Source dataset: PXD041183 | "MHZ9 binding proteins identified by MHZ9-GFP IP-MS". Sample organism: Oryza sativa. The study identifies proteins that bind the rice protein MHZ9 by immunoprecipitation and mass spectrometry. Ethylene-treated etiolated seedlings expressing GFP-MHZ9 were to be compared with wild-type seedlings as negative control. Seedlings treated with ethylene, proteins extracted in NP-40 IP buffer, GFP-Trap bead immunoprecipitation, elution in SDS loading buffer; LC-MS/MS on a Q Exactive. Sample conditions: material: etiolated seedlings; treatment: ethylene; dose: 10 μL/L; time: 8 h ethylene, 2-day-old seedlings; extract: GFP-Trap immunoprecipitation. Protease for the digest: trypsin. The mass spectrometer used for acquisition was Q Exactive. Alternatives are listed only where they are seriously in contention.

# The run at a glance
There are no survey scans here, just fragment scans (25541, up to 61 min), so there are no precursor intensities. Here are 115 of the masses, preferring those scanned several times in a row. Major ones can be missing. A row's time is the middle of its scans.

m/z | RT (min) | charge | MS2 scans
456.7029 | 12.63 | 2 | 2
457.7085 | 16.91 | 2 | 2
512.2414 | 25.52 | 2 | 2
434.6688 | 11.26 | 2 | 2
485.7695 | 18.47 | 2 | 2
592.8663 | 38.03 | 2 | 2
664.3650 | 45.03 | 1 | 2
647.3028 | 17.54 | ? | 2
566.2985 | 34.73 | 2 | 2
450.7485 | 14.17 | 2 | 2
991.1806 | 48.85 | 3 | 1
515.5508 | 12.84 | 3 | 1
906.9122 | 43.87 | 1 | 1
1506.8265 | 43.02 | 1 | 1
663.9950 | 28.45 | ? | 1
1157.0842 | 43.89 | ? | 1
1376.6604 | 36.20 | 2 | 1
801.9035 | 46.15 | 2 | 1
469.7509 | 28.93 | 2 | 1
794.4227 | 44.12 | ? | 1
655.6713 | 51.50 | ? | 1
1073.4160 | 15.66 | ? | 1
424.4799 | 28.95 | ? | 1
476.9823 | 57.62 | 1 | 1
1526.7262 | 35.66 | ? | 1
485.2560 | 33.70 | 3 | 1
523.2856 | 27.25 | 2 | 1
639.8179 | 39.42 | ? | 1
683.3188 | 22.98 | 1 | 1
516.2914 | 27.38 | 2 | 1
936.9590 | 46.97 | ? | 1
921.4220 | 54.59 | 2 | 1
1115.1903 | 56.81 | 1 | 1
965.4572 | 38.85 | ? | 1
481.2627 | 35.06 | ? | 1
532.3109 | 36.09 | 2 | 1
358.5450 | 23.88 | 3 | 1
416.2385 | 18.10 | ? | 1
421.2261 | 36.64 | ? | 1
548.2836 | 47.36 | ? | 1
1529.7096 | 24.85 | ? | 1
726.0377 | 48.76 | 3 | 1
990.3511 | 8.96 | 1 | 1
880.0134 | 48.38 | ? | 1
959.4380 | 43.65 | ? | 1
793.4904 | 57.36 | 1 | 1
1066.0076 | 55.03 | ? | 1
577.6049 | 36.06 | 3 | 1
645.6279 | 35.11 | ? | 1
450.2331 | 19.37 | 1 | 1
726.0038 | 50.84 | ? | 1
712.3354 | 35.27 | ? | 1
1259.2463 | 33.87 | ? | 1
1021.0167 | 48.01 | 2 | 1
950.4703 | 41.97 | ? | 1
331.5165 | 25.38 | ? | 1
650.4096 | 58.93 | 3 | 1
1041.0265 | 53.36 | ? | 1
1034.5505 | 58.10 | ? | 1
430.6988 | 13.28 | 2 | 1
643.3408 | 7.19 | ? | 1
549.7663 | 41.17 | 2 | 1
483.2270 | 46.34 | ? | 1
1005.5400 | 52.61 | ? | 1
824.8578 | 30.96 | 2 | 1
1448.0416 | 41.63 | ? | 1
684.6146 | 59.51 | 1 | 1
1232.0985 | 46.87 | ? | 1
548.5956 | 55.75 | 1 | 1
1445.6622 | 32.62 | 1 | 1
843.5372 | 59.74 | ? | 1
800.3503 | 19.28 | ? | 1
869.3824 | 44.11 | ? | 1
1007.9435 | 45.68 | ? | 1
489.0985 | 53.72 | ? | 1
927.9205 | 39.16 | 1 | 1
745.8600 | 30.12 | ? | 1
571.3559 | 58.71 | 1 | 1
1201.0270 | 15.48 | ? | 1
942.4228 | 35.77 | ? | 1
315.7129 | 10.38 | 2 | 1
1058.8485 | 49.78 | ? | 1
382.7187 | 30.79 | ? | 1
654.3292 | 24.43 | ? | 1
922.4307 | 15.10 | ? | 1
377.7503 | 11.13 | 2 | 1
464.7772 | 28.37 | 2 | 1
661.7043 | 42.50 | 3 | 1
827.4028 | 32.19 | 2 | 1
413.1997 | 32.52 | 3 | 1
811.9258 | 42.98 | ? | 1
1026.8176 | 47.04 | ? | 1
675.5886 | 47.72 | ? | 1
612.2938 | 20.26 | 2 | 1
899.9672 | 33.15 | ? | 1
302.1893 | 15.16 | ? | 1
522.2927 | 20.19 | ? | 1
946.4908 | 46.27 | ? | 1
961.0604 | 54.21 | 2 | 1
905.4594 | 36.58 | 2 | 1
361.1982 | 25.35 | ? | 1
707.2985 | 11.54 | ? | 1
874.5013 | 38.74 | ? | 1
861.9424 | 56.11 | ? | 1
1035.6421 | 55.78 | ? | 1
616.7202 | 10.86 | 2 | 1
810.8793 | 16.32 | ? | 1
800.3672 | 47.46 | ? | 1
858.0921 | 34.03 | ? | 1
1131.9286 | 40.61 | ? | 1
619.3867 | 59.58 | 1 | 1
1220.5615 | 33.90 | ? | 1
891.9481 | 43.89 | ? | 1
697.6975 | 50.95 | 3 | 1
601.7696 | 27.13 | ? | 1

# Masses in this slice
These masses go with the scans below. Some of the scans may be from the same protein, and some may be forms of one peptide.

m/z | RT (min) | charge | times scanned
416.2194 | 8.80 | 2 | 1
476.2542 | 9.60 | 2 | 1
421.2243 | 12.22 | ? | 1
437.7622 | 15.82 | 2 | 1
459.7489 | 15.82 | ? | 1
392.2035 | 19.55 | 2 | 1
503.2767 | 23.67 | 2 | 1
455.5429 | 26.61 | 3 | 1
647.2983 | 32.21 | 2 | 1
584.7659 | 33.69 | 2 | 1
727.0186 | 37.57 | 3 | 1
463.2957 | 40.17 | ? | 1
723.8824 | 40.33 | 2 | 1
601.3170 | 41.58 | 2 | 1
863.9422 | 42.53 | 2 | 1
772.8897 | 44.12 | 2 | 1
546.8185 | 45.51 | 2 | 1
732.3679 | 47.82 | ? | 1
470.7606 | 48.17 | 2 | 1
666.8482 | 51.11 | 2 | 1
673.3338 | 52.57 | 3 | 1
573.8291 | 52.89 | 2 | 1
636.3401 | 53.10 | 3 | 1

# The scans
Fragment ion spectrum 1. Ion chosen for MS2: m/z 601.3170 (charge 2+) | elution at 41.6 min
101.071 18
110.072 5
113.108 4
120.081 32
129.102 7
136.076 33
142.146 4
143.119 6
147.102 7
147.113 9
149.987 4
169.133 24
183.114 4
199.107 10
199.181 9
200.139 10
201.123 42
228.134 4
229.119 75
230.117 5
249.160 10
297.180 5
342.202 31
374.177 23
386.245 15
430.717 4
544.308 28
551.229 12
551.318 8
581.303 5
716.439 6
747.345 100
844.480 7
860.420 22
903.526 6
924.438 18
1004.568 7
Candidates:
1. DLILPVSEC[+57.0215]R: 0.70
From: Protein transport protein Sec24-like CEF (OsJ_33894, A3CBA1), if the peptide is right
Peaks accounted for: 201.123 [a2+] | 229.119 [b2+] | 342.202 [b3+] | 374.177 [y6++] | 430.717 [y7++] | 551.229 [y4+] | 747.345 [y6+]

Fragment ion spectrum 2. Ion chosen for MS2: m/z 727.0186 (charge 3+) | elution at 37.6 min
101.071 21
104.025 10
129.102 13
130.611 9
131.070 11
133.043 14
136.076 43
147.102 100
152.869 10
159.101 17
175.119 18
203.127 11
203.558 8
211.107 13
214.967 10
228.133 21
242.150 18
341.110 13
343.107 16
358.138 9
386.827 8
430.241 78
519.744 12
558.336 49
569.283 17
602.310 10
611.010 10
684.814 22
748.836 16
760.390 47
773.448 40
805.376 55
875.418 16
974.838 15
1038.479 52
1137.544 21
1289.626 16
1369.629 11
Candidates:
1. LNQDVLQC[+57.0215]AVYDSDKPSAR: 0.99
From: Os01g0728700 protein (Os01g0728700, A0A0P0V7R0)
Peaks accounted for: 101.071 [immonium Q] | 133.043 [immonium C(cam)] | 136.076 [immonium Y] | 175.119 [y1+] | 211.107 [b2-NH3+] | 228.133 [b2+] | 242.150 [int LQ] | 430.241 [y4+] | 519.744 [y9++] | 558.336 [y5+] | 569.283 [y10++] | 684.814 [y12++] | 748.836 [y13++] | 760.390 [y7+] | 805.376 [y14++] | 875.418 [y8+] | 1038.479 [y9+] | 1137.544 [y10+]

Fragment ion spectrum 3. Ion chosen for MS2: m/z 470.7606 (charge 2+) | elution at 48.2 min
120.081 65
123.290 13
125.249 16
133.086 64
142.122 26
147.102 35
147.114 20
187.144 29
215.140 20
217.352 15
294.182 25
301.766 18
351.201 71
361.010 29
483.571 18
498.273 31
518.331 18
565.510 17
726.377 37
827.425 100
Candidates:
1. ITDIFGFK: 0.99
From: Os01g0778800 protein (Os01g0778800, A0A0P0V8V7)
Peaks accounted for: 120.081 [immonium F] | 147.114 [y1+] | 187.144 [a2+] | 215.140 [b2+] | 294.182 [y2+] | 351.201 [y3+] | 498.273 [y4+] | 726.377 [y6+] | 827.425 [y7+]

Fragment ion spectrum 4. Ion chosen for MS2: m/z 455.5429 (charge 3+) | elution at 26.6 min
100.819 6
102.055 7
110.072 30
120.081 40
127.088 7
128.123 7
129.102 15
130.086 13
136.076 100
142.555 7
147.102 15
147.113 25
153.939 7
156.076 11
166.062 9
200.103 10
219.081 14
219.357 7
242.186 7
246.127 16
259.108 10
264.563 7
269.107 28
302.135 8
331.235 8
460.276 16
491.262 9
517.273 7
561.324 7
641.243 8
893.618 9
Candidates:
1. MHEQDYTEALK: 0.99
From: Coatomer subunit epsilon-1 (COPE1, Q9MAX6)
Peaks accounted for: 102.055 [immonium E] | 110.072 [immonium H] | 129.102 [y1-H2O+] | 130.086 [y1-NH3+] | 136.076 [immonium Y] | 147.113 [y1+] | 242.186 [y2-H2O+] | 269.107 [b2+] | 302.135 [int TEA] | 331.235 [y3+] | 460.276 [y4+] | 561.324 [y5+]

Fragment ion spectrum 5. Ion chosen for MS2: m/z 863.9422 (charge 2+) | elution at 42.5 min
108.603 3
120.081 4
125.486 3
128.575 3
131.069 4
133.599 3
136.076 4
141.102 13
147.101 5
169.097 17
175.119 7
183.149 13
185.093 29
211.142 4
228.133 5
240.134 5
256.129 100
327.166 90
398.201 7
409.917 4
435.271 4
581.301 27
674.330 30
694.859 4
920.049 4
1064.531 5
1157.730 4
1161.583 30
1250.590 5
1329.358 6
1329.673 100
Candidates:
1. [+42.0106]-AAAAAPAPAESNVEFIR: 0.99
From: Os01g0778800 protein (Os01g0778800, A0A0P0V8V7)
Peaks accounted for: 120.081 [immonium F] | 141.102 [int AP-CO] | 169.097 [int AP] | 175.119 [y1+] | 185.093 [b2+] | 228.133 [a3+] | 240.134 [int AAP] | 256.129 [b3+] | 327.166 [b4+] | 398.201 [b5+] | 435.271 [y3+] | 581.301 [y10++] | 1064.531 [y9+] | 1161.583 [y10+] | 1329.673 [y12+]

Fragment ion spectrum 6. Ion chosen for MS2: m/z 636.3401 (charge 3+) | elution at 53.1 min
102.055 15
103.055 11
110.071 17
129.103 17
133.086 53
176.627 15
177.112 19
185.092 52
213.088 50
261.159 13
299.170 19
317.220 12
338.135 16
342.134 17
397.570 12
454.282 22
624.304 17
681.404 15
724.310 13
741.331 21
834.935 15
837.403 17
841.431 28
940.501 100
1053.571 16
Candidates:
1. DPETLANLIVC[+57.0215]NLHLGK: 0.99
From: Coatomer subunit epsilon-1 (COPE1, Q9MAX6)
Peaks accounted for: 102.055 [immonium E] | 110.071 [immonium H] | 129.103 [y1-H2O+] | 185.092 [a2+] | 213.088 [b2+] | 299.170 [int LAN] | 317.220 [y3+] | 342.134 [b3+] | 454.282 [y4+] | 681.404 [y6+] | 724.310 [b7-NH3+] | 741.331 [b7+] | 837.403 [b8-NH3+] | 841.431 [y7+] | 940.501 [y8+] | 1053.571 [y9+]

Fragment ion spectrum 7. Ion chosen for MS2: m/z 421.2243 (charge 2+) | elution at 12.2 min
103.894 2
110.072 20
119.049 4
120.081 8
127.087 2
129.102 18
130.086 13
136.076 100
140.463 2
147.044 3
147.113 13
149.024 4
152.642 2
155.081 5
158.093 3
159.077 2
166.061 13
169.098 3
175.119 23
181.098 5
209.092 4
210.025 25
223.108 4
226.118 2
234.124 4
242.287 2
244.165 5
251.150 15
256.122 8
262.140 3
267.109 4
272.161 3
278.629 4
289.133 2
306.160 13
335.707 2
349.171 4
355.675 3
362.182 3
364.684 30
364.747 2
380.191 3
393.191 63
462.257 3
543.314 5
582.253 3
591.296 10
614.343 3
Candidates:
1. IHELSDK: 0.99
From: Os01g0778800 protein (Os01g0778800, A0A0P0V8V7)
Peaks accounted for: 110.072 [immonium H] | 129.102 [y1-H2O+] | 130.086 [y1-NH3+] | 147.113 [y1+] | 251.150 [b2+] | 262.140 [y2+] | 349.171 [y3+] | 355.675 [y6-H2O++] | 362.182 [b3-H2O+] | 364.684 [y6++] | 380.191 [b3+] | 462.257 [y4+] | 591.296 [y5+]

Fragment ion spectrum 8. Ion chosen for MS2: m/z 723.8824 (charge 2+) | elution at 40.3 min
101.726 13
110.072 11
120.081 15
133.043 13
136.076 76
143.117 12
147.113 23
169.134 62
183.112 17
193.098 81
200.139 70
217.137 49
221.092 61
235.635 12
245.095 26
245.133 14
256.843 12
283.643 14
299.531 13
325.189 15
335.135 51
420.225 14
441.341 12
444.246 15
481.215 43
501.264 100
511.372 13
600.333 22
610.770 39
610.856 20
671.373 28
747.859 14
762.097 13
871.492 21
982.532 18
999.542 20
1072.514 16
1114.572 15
Candidates:
1. GYNIQSLAVGPAEK: 0.99
From: Acetolactate synthase, small subunit, putative (LOC_Os11g14950, Q2R7U1)
Peaks accounted for: 136.076 [immonium Y] | 147.113 [y1+] | 193.098 [a2+] | 221.092 [b2+] | 325.189 [int AVGP] | 335.135 [b3+] | 444.246 [y4+] | 501.264 [y5+] | 600.333 [y6+] | 671.373 [y7+] | 871.492 [y9+] | 982.532 [y10-NH3+] | 999.542 [y10+]

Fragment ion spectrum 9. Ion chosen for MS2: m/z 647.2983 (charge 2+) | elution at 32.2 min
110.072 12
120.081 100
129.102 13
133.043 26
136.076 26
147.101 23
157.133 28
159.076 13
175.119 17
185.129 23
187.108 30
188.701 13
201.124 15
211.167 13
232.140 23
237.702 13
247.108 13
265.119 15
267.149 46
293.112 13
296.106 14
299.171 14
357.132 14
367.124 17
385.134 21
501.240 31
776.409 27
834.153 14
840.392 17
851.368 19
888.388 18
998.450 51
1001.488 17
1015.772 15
Candidates:
1. EYLC[+57.0215]NLGPDGR: 0.50
2. EYIC[+57.0215]NLGPDGR: 0.50
From: Protein transport protein Sec24-like CEF (OsJ_33894, A3CBA1)
Fragments explained for the leading candidate: 133.043 [immonium C(cam)] | 136.076 [immonium Y] | 175.119 [y1+] | 232.140 [y2+] | 265.119 [a2+] | 293.112 [b2+] | 501.240 [y5+] | 1001.488 [y9+]

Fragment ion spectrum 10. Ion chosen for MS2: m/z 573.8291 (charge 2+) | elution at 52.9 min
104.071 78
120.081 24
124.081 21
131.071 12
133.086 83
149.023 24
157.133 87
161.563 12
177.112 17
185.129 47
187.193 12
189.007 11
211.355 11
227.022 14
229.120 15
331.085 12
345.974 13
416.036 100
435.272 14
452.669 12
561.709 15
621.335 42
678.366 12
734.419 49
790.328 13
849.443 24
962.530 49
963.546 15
Candidates:
1. AILDIADIFR: 0.99
From: Acetolactate synthase, small subunit, putative (LOC_Os11g14950, Q2R7U1)
Peaks accounted for: 120.081 [immonium F] | 157.133 [a2+] | 185.129 [b2+] | 435.272 [y3+] | 621.335 [y5+] | 734.419 [y6+] | 849.443 [y7+] | 962.530 [y8+]

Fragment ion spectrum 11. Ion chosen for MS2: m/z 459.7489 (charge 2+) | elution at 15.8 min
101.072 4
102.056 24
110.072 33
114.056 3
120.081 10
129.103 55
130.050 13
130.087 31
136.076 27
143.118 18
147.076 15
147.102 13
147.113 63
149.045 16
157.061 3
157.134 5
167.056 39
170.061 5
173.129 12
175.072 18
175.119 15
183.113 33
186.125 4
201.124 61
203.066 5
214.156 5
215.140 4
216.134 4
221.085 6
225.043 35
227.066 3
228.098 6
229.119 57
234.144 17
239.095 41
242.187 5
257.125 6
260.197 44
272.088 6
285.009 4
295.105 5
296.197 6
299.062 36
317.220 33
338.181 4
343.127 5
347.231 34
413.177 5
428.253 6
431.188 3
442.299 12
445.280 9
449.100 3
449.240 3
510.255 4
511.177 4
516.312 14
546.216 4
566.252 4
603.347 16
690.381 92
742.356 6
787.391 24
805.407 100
Candidates:
1. IDSSAQGLK: 0.99
From: Os01g0728700 protein (Os01g0728700, A0A0P0V7R0)
Peaks accounted for: 101.072 [immonium Q] | 129.103 [y1-H2O+] | 130.087 [y1-NH3+] | 147.076 [int SS-CO] | 147.113 [y1+] | 157.061 [int SS-H2O] | 175.072 [int SS] | 201.124 [a2+] | 203.066 [int DS] | 229.119 [b2+] | 242.187 [y2-H2O+] | 257.125 [int AQG] | 260.197 [y2+] | 317.220 [y3+] | 428.253 [y4-NH3+] | 445.280 [y4+] | 516.312 [y5+] | 603.347 [y6+] | 690.381 [y7+] | 787.391 [y8-H2O+] | 805.407 [y8+]

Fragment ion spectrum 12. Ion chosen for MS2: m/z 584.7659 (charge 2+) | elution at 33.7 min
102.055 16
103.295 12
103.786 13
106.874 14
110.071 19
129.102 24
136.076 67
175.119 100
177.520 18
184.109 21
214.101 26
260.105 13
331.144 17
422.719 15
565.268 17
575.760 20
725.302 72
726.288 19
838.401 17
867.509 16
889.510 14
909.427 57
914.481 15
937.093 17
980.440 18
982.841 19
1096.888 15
Candidates:
1. QMAIC[+57.0215]GGFER: 0.99
From: aspartate--tRNA ligase (Os02g0686400, Q0DYK4)
Peaks accounted for: 102.055 [immonium E] | 175.119 [y1+] | 260.105 [b2+] | 331.144 [b3+] | 565.268 [y5+] | 575.760 [p-H2O++] | 725.302 [y6+] | 838.401 [y7+] | 909.427 [y8+]

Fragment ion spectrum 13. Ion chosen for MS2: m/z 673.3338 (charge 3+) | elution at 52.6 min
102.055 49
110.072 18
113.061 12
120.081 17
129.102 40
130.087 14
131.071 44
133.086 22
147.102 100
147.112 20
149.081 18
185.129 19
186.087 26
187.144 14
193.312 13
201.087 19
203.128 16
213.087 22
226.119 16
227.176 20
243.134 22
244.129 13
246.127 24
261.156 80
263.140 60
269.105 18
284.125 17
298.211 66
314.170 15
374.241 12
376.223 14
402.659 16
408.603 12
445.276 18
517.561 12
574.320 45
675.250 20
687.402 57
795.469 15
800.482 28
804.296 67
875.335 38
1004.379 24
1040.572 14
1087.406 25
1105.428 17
Candidates:
1. HMGSFDEAETLLLEALNK: 0.99
From: Coatomer subunit epsilon-1 (COPE1, Q9MAX6)
Peaks accounted for: 102.055 [immonium E] | 110.072 [immonium H] | 120.081 [immonium F] | 129.102 [y1-H2O+] | 130.087 [y1-NH3+] | 147.112 [y1+] | 185.129 [int AL] | 201.087 [int EA] | 227.176 [int LL] | 243.134 [int LE] | 244.129 [y2-NH3+] | 261.156 [y2+] | 269.105 [b2+] | 314.170 [int LEA] | 374.241 [y3+] | 402.659 [b7++] | 445.276 [y4+] | 574.320 [y5+] | 675.250 [b6+] | 687.402 [y6+] | 800.482 [y7+] | 804.296 [b7+] | 875.335 [b8+] | 1004.379 [b9+] | 1087.406 [b10-H2O+] | 1105.428 [b10+]

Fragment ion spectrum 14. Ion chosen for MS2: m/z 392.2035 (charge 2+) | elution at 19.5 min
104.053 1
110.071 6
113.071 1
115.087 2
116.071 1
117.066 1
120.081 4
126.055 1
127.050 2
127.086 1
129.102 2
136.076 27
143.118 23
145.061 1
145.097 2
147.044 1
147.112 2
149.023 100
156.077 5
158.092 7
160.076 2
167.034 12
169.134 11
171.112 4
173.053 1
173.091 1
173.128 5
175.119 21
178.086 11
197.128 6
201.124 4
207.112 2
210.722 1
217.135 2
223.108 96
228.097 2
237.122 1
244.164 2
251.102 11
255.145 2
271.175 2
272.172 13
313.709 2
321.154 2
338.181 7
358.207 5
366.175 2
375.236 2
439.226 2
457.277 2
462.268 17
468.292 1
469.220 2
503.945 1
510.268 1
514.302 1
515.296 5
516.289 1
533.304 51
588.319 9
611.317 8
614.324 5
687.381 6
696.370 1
Candidates:
1. SYASSLR: 0.85
From: phenylalanine--tRNA ligase (Os10g0400800, Q0IXT4)
Peaks accounted for: 136.076 [immonium Y] | 158.092 [y1-NH3+] | 173.128 [int SL-CO] | 175.119 [y1+] | 201.124 [int SL] | 223.108 [a2+] | 251.102 [b2+] | 271.175 [y2-NH3+] | 358.207 [y3-NH3+] | 375.236 [y3+] | 462.268 [y4+] | 515.296 [y5-H2O+] | 533.304 [y5+] | 696.370 [y6+]

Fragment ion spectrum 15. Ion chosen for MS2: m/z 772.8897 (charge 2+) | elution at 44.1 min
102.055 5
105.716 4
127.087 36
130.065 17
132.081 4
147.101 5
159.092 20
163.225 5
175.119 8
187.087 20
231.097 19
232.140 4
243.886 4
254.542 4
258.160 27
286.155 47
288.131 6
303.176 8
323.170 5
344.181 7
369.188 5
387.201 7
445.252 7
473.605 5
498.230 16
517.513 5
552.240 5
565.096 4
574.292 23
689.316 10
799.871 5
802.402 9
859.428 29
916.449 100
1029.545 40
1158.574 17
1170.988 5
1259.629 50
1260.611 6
Candidates:
1. VWTEIGGLDEAAAGR: 0.99
From: aspartate--tRNA ligase (Os02g0686400, Q0DYK4)
Peaks accounted for: 102.055 [immonium E] | 159.092 [immonium W] | 175.119 [y1+] | 231.097 [int TE] | 232.140 [y2+] | 258.160 [a2+] | 286.155 [b2+] | 288.131 [int WT] | 303.176 [y3+] | 344.181 [int TEI] | 369.188 [b3-H2O+] | 387.201 [b3+] | 445.252 [y5+] | 498.230 [b4-H2O+] | 574.292 [y6+] | 689.316 [y7+] | 802.402 [y8+] | 859.428 [y9+] | 916.449 [y10+] | 1029.545 [y11+] | 1158.574 [y12+] | 1259.629 [y13+]

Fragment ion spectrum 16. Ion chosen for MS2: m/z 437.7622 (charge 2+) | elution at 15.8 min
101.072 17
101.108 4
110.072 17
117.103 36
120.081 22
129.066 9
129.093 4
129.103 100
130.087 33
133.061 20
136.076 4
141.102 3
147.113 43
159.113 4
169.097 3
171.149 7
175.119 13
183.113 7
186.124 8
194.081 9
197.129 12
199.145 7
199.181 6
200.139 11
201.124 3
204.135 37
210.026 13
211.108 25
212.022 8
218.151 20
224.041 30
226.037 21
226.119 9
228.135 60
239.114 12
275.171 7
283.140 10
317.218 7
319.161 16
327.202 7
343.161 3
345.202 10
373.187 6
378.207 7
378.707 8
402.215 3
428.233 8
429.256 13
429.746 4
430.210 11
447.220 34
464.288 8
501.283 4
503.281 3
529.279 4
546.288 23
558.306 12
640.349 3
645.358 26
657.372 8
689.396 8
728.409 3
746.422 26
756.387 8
Candidates:
1. KGPQFVAK: 0.99
From: phenylalanine--tRNA ligase (Os10g0400800, Q0IXT4)
Peaks accounted for: 101.072 [immonium Q] | 101.108 [a1+] | 120.081 [immonium F] | 129.103 [y1-H2O+] | 130.087 [y1-NH3+] | 147.113 [y1+] | 169.097 [b2-NH3+] | 186.124 [b2+] | 200.139 [y2-H2O+] | 201.124 [y2-NH3+] | 218.151 [y2+] | 283.140 [int GPQ] | 317.218 [y3+] | 345.202 [y6++] | 373.187 [int PQF] | 430.210 [int GPQF] | 464.288 [y4+] | 558.306 [b5+] | 640.349 [b6-NH3+] | 657.372 [b6+] | 689.396 [y6+] | 728.409 [b7+] | 746.422 [y7+]

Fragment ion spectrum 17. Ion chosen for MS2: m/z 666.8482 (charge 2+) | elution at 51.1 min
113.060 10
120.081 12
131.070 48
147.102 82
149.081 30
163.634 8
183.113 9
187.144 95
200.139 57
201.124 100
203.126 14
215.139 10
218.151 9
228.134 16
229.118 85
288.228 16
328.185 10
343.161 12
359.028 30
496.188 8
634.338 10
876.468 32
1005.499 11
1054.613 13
Candidates:
1. DLVEEISESLAK: 0.90
From: Os05g0350600 protein (Os05g0350600, Q0DIY4)
Peaks accounted for: 200.139 [y2-H2O+] | 201.124 [a2+] | 218.151 [y2+] | 229.118 [b2+] | 328.185 [b3+] | 634.338 [y6+] | 876.468 [y8+] | 1005.499 [y9+]

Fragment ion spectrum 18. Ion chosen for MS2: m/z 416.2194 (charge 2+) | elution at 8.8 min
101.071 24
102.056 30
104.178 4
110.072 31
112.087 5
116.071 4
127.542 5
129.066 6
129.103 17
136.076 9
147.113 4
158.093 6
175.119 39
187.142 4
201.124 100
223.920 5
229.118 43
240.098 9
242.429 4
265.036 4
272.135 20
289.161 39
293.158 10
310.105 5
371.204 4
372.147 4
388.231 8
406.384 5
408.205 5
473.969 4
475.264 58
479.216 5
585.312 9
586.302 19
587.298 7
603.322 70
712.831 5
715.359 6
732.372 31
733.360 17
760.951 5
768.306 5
Candidates:
1. VEQSVNR: 0.99
From: isoleucine--tRNA ligase (OsJ_22145, B9FQ68)
Peaks accounted for: 101.071 [immonium Q] | 102.056 [immonium E] | 112.087 [immonium R-NH3] | 158.093 [y1-NH3+] | 175.119 [y1+] | 201.124 [a2+] | 229.118 [b2+] | 272.135 [y2-NH3+] | 289.161 [y2+] | 293.158 [y5-H2O++] | 371.204 [y3-NH3+] | 388.231 [y3+] | 475.264 [y4+] | 585.312 [y5-H2O+] | 586.302 [y5-NH3+] | 603.322 [y5+] | 732.372 [y6+]

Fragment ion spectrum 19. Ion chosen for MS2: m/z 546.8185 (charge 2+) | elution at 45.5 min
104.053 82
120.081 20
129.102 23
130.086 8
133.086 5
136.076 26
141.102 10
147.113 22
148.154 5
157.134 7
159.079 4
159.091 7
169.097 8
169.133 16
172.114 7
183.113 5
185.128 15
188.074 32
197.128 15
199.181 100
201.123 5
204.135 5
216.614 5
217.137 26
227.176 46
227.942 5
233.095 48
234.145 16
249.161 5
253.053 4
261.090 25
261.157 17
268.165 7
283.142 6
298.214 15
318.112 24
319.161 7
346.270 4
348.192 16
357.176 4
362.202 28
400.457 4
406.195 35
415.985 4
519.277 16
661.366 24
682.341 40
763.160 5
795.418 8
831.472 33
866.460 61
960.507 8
Candidates:
1. LLALYLSGDK: 0.99
From: Coatomer subunit epsilon-1 (COPE1, Q9MAX6)
Peaks accounted for: 129.102 [y1-H2O+] | 130.086 [y1-NH3+] | 136.076 [immonium Y] | 147.113 [y1+] | 199.181 [a2+] | 227.176 [b2+] | 298.214 [b3+] | 319.161 [y3+] | 348.192 [int ALY] | 406.195 [y4+] | 519.277 [y5+] | 682.341 [y6+] | 795.418 [y7+] | 866.460 [y8+]
Probable co-eluting peptide: MEGLLWGASK (2+, m/z 546.28): 234.145 [y2+] | 261.090 [b2+] | 318.112 [b3+] | 362.202 [y4+] | 661.366 [y6+] | 831.472 [y8+]

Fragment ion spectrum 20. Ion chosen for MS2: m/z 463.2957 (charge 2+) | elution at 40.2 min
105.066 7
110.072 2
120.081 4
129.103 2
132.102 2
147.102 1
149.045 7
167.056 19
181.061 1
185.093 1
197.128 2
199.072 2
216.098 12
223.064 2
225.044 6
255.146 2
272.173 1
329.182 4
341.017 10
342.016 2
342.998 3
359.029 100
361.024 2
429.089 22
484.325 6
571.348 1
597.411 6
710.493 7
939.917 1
Candidates:
1. SQLIVLPR: 0.99
From: Eukaryotic translation initiation factor 3 subunit K (TIF3K1, Q94HF1)
Peaks accounted for: 199.072 [b2-NH3+] | 216.098 [b2+] | 255.146 [y2-NH3+] | 272.173 [y2+] | 329.182 [b3+] | 484.325 [y4+] | 597.411 [y5+] | 710.493 [y6+]

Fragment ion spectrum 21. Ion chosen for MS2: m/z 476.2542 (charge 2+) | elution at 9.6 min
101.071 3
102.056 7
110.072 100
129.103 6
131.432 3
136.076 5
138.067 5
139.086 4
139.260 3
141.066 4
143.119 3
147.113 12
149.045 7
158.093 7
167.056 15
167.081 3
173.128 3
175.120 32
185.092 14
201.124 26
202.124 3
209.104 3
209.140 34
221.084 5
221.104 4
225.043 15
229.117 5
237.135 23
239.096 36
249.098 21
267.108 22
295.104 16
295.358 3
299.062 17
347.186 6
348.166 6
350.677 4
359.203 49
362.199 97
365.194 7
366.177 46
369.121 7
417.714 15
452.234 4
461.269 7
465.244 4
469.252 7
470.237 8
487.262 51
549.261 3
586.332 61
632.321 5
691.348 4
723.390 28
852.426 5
Candidates:
1. VEHVQPSR: 0.99
From: 60S ribosomal protein L21 (OsJ_31823, A3C5J8)
Peaks accounted for: 101.071 [immonium Q] | 102.056 [immonium E] | 110.072 [immonium H] | 158.093 [y1-NH3+] | 167.081 [int PS-H2O] | 175.120 [y1+] | 185.092 [int PS] | 201.124 [a2+] | 209.140 [int HV-CO] | 229.117 [b2+] | 237.135 [int HV] | 249.098 [int EH-H2O] | 267.108 [int EH] | 348.166 [b3-H2O+] | 359.203 [y3+] | 362.199 [y6++] | 365.194 [int HVQ] | 366.177 [b3+] | 417.714 [y7-H2O++] | 465.244 [b4+] | 469.252 [y4-H2O+] | 470.237 [y4-NH3+] | 487.262 [y4+] | 586.332 [y5+] | 723.390 [y6+] | 852.426 [y7+]

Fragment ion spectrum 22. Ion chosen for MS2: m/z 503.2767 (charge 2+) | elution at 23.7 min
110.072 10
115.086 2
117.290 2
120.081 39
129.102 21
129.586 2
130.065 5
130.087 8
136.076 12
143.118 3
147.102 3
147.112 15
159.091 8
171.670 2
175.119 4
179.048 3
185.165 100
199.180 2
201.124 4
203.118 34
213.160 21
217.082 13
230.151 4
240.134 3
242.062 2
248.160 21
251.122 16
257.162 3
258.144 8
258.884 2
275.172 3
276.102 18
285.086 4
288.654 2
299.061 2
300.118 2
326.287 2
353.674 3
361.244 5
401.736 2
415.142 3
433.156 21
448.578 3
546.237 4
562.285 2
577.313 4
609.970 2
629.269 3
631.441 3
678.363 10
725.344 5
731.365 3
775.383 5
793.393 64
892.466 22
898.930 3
Candidates:
1. IVDTTDITK: 0.99
From: phenylalanine--tRNA ligase (Os10g0400800, Q0IXT4)
Peaks accounted for: 129.102 [y1-H2O+] | 130.087 [y1-NH3+] | 147.112 [y1+] | 185.165 [a2+] | 213.160 [b2+] | 217.082 [int DT] | 230.151 [y2-H2O+] | 248.160 [y2+] | 361.244 [y3+] | 433.156 [int DTTD] | 577.313 [y5+] | 678.363 [y6+] | 775.383 [y7-H2O+] | 793.393 [y7+] | 892.466 [y8+]

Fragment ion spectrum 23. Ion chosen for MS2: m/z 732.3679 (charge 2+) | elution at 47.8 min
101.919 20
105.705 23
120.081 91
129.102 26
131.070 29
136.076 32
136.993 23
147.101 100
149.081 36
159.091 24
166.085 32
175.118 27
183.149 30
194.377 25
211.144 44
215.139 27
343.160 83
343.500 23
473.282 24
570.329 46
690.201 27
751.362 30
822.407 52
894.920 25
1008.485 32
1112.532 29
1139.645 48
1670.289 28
Candidates:
1. LNDLWAYDVAAGR: 0.99
From: Kelch repeat containing protein (kr1, Q6ZXK6)
Peaks accounted for: 136.076 [immonium Y] | 159.091 [immonium W] | 175.118 [y1+] | 343.160 [b3+] | 473.282 [y5+] | 822.407 [y8+] | 1008.485 [y9+]

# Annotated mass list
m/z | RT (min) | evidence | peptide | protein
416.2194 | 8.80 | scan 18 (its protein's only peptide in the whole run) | VEQSVNR | isoleucine--tRNA ligase (B9FQ68) (rests on one peptide)
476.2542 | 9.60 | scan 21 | VEHVQPSR | 60S ribosomal protein L21 (A3C5J8)
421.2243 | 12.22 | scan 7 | IHELSDK | Os01g0778800 protein (A0A0P0V8V7)
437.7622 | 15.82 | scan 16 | KGPQFVAK | phenylalanine--tRNA ligase (Q0IXT4)
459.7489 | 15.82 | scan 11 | IDSSAQGLK | Os01g0728700 protein (A0A0P0V7R0)
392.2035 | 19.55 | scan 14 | SYASSLR | phenylalanine--tRNA ligase (Q0IXT4)
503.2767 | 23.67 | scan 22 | IVDTTDITK | phenylalanine--tRNA ligase (Q0IXT4)
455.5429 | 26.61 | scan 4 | MHEQDYTEALK | COPE1
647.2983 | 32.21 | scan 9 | EYLC[+57.0215]NLGPDGR (I or L uncertain) | Protein transport protein Sec24-like CEF (A3CBA1)
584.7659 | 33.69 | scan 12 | QMAIC[+57.0215]GGFER | aspartate--tRNA ligase (Q0DYK4)
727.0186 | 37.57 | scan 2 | LNQDVLQC[+57.0215]AVYDSDKPSAR | Os01g0728700 protein (A0A0P0V7R0)
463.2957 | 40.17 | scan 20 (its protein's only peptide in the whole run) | SQLIVLPR | TIF3K1 (rests on one peptide)
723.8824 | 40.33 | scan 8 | GYNIQSLAVGPAEK | Acetolactate synthase, small subunit, putative (Q2R7U1)
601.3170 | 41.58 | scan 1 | DLILPVSEC[+57.0215]R (uncertain) | Protein transport protein Sec24-like CEF (A3CBA1), if the peptide is right
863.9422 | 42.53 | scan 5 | [+42.0106]-AAAAAPAPAESNVEFIR | Os01g0778800 protein (A0A0P0V8V7)
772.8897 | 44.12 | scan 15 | VWTEIGGLDEAAAGR | aspartate--tRNA ligase (Q0DYK4)
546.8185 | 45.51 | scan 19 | LLALYLSGDK | COPE1
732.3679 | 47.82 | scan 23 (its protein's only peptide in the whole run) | LNDLWAYDVAAGR | kr1 (rests on one peptide)
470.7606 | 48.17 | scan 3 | ITDIFGFK | Os01g0778800 protein (A0A0P0V8V7)
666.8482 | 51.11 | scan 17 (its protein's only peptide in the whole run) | DLVEEISESLAK | Os05g0350600 protein (Q0DIY4) (rests on one peptide)
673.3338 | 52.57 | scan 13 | HMGSFDEAETLLLEALNK | COPE1
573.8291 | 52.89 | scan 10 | AILDIADIFR | Acetolactate synthase, small subunit, putative (Q2R7U1)
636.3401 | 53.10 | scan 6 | DPETLANLIVC[+57.0215]NLHLGK | COPE1

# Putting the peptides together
- Scans 2 and 11: 2 peptides of Os01g0728700 protein (Os01g0728700, A0A0P0V7R0). These scans cover residues 77-95 and 200-208 of its 250 residues.
- Scans 3, 5 and 7: 3 peptides of Os01g0778800 protein (Os01g0778800, A0A0P0V8V7). These scans cover residues 2-18, 839-845 and 947-954 of its 973 residues.
- Scans 4, 6, 13 and 19: 4 peptides of Coatomer subunit epsilon-1 (COPE1, Q9MAX6). These scans cover residues 73-82, 113-123, 213-230 and 234-250 of its 287 residues.
- Scans 8 and 10: 2 peptides of Acetolactate synthase, small subunit, putative (LOC_Os11g14950, Q2R7U1). These scans cover residues 331-344 and 404-413 of its 476 residues.
- Scans 12 and 15: 2 peptides of aspartate--tRNA ligase (Os02g0686400, Q0DYK4). These scans cover residues 85-99 and 303-312 of its 549 residues.
- Scans 14, 16 and 22: 3 peptides of phenylalanine--tRNA ligase (Os10g0400800, Q0IXT4). These scans cover residues 34-40, 58-66 and 183-190 of its 504 residues.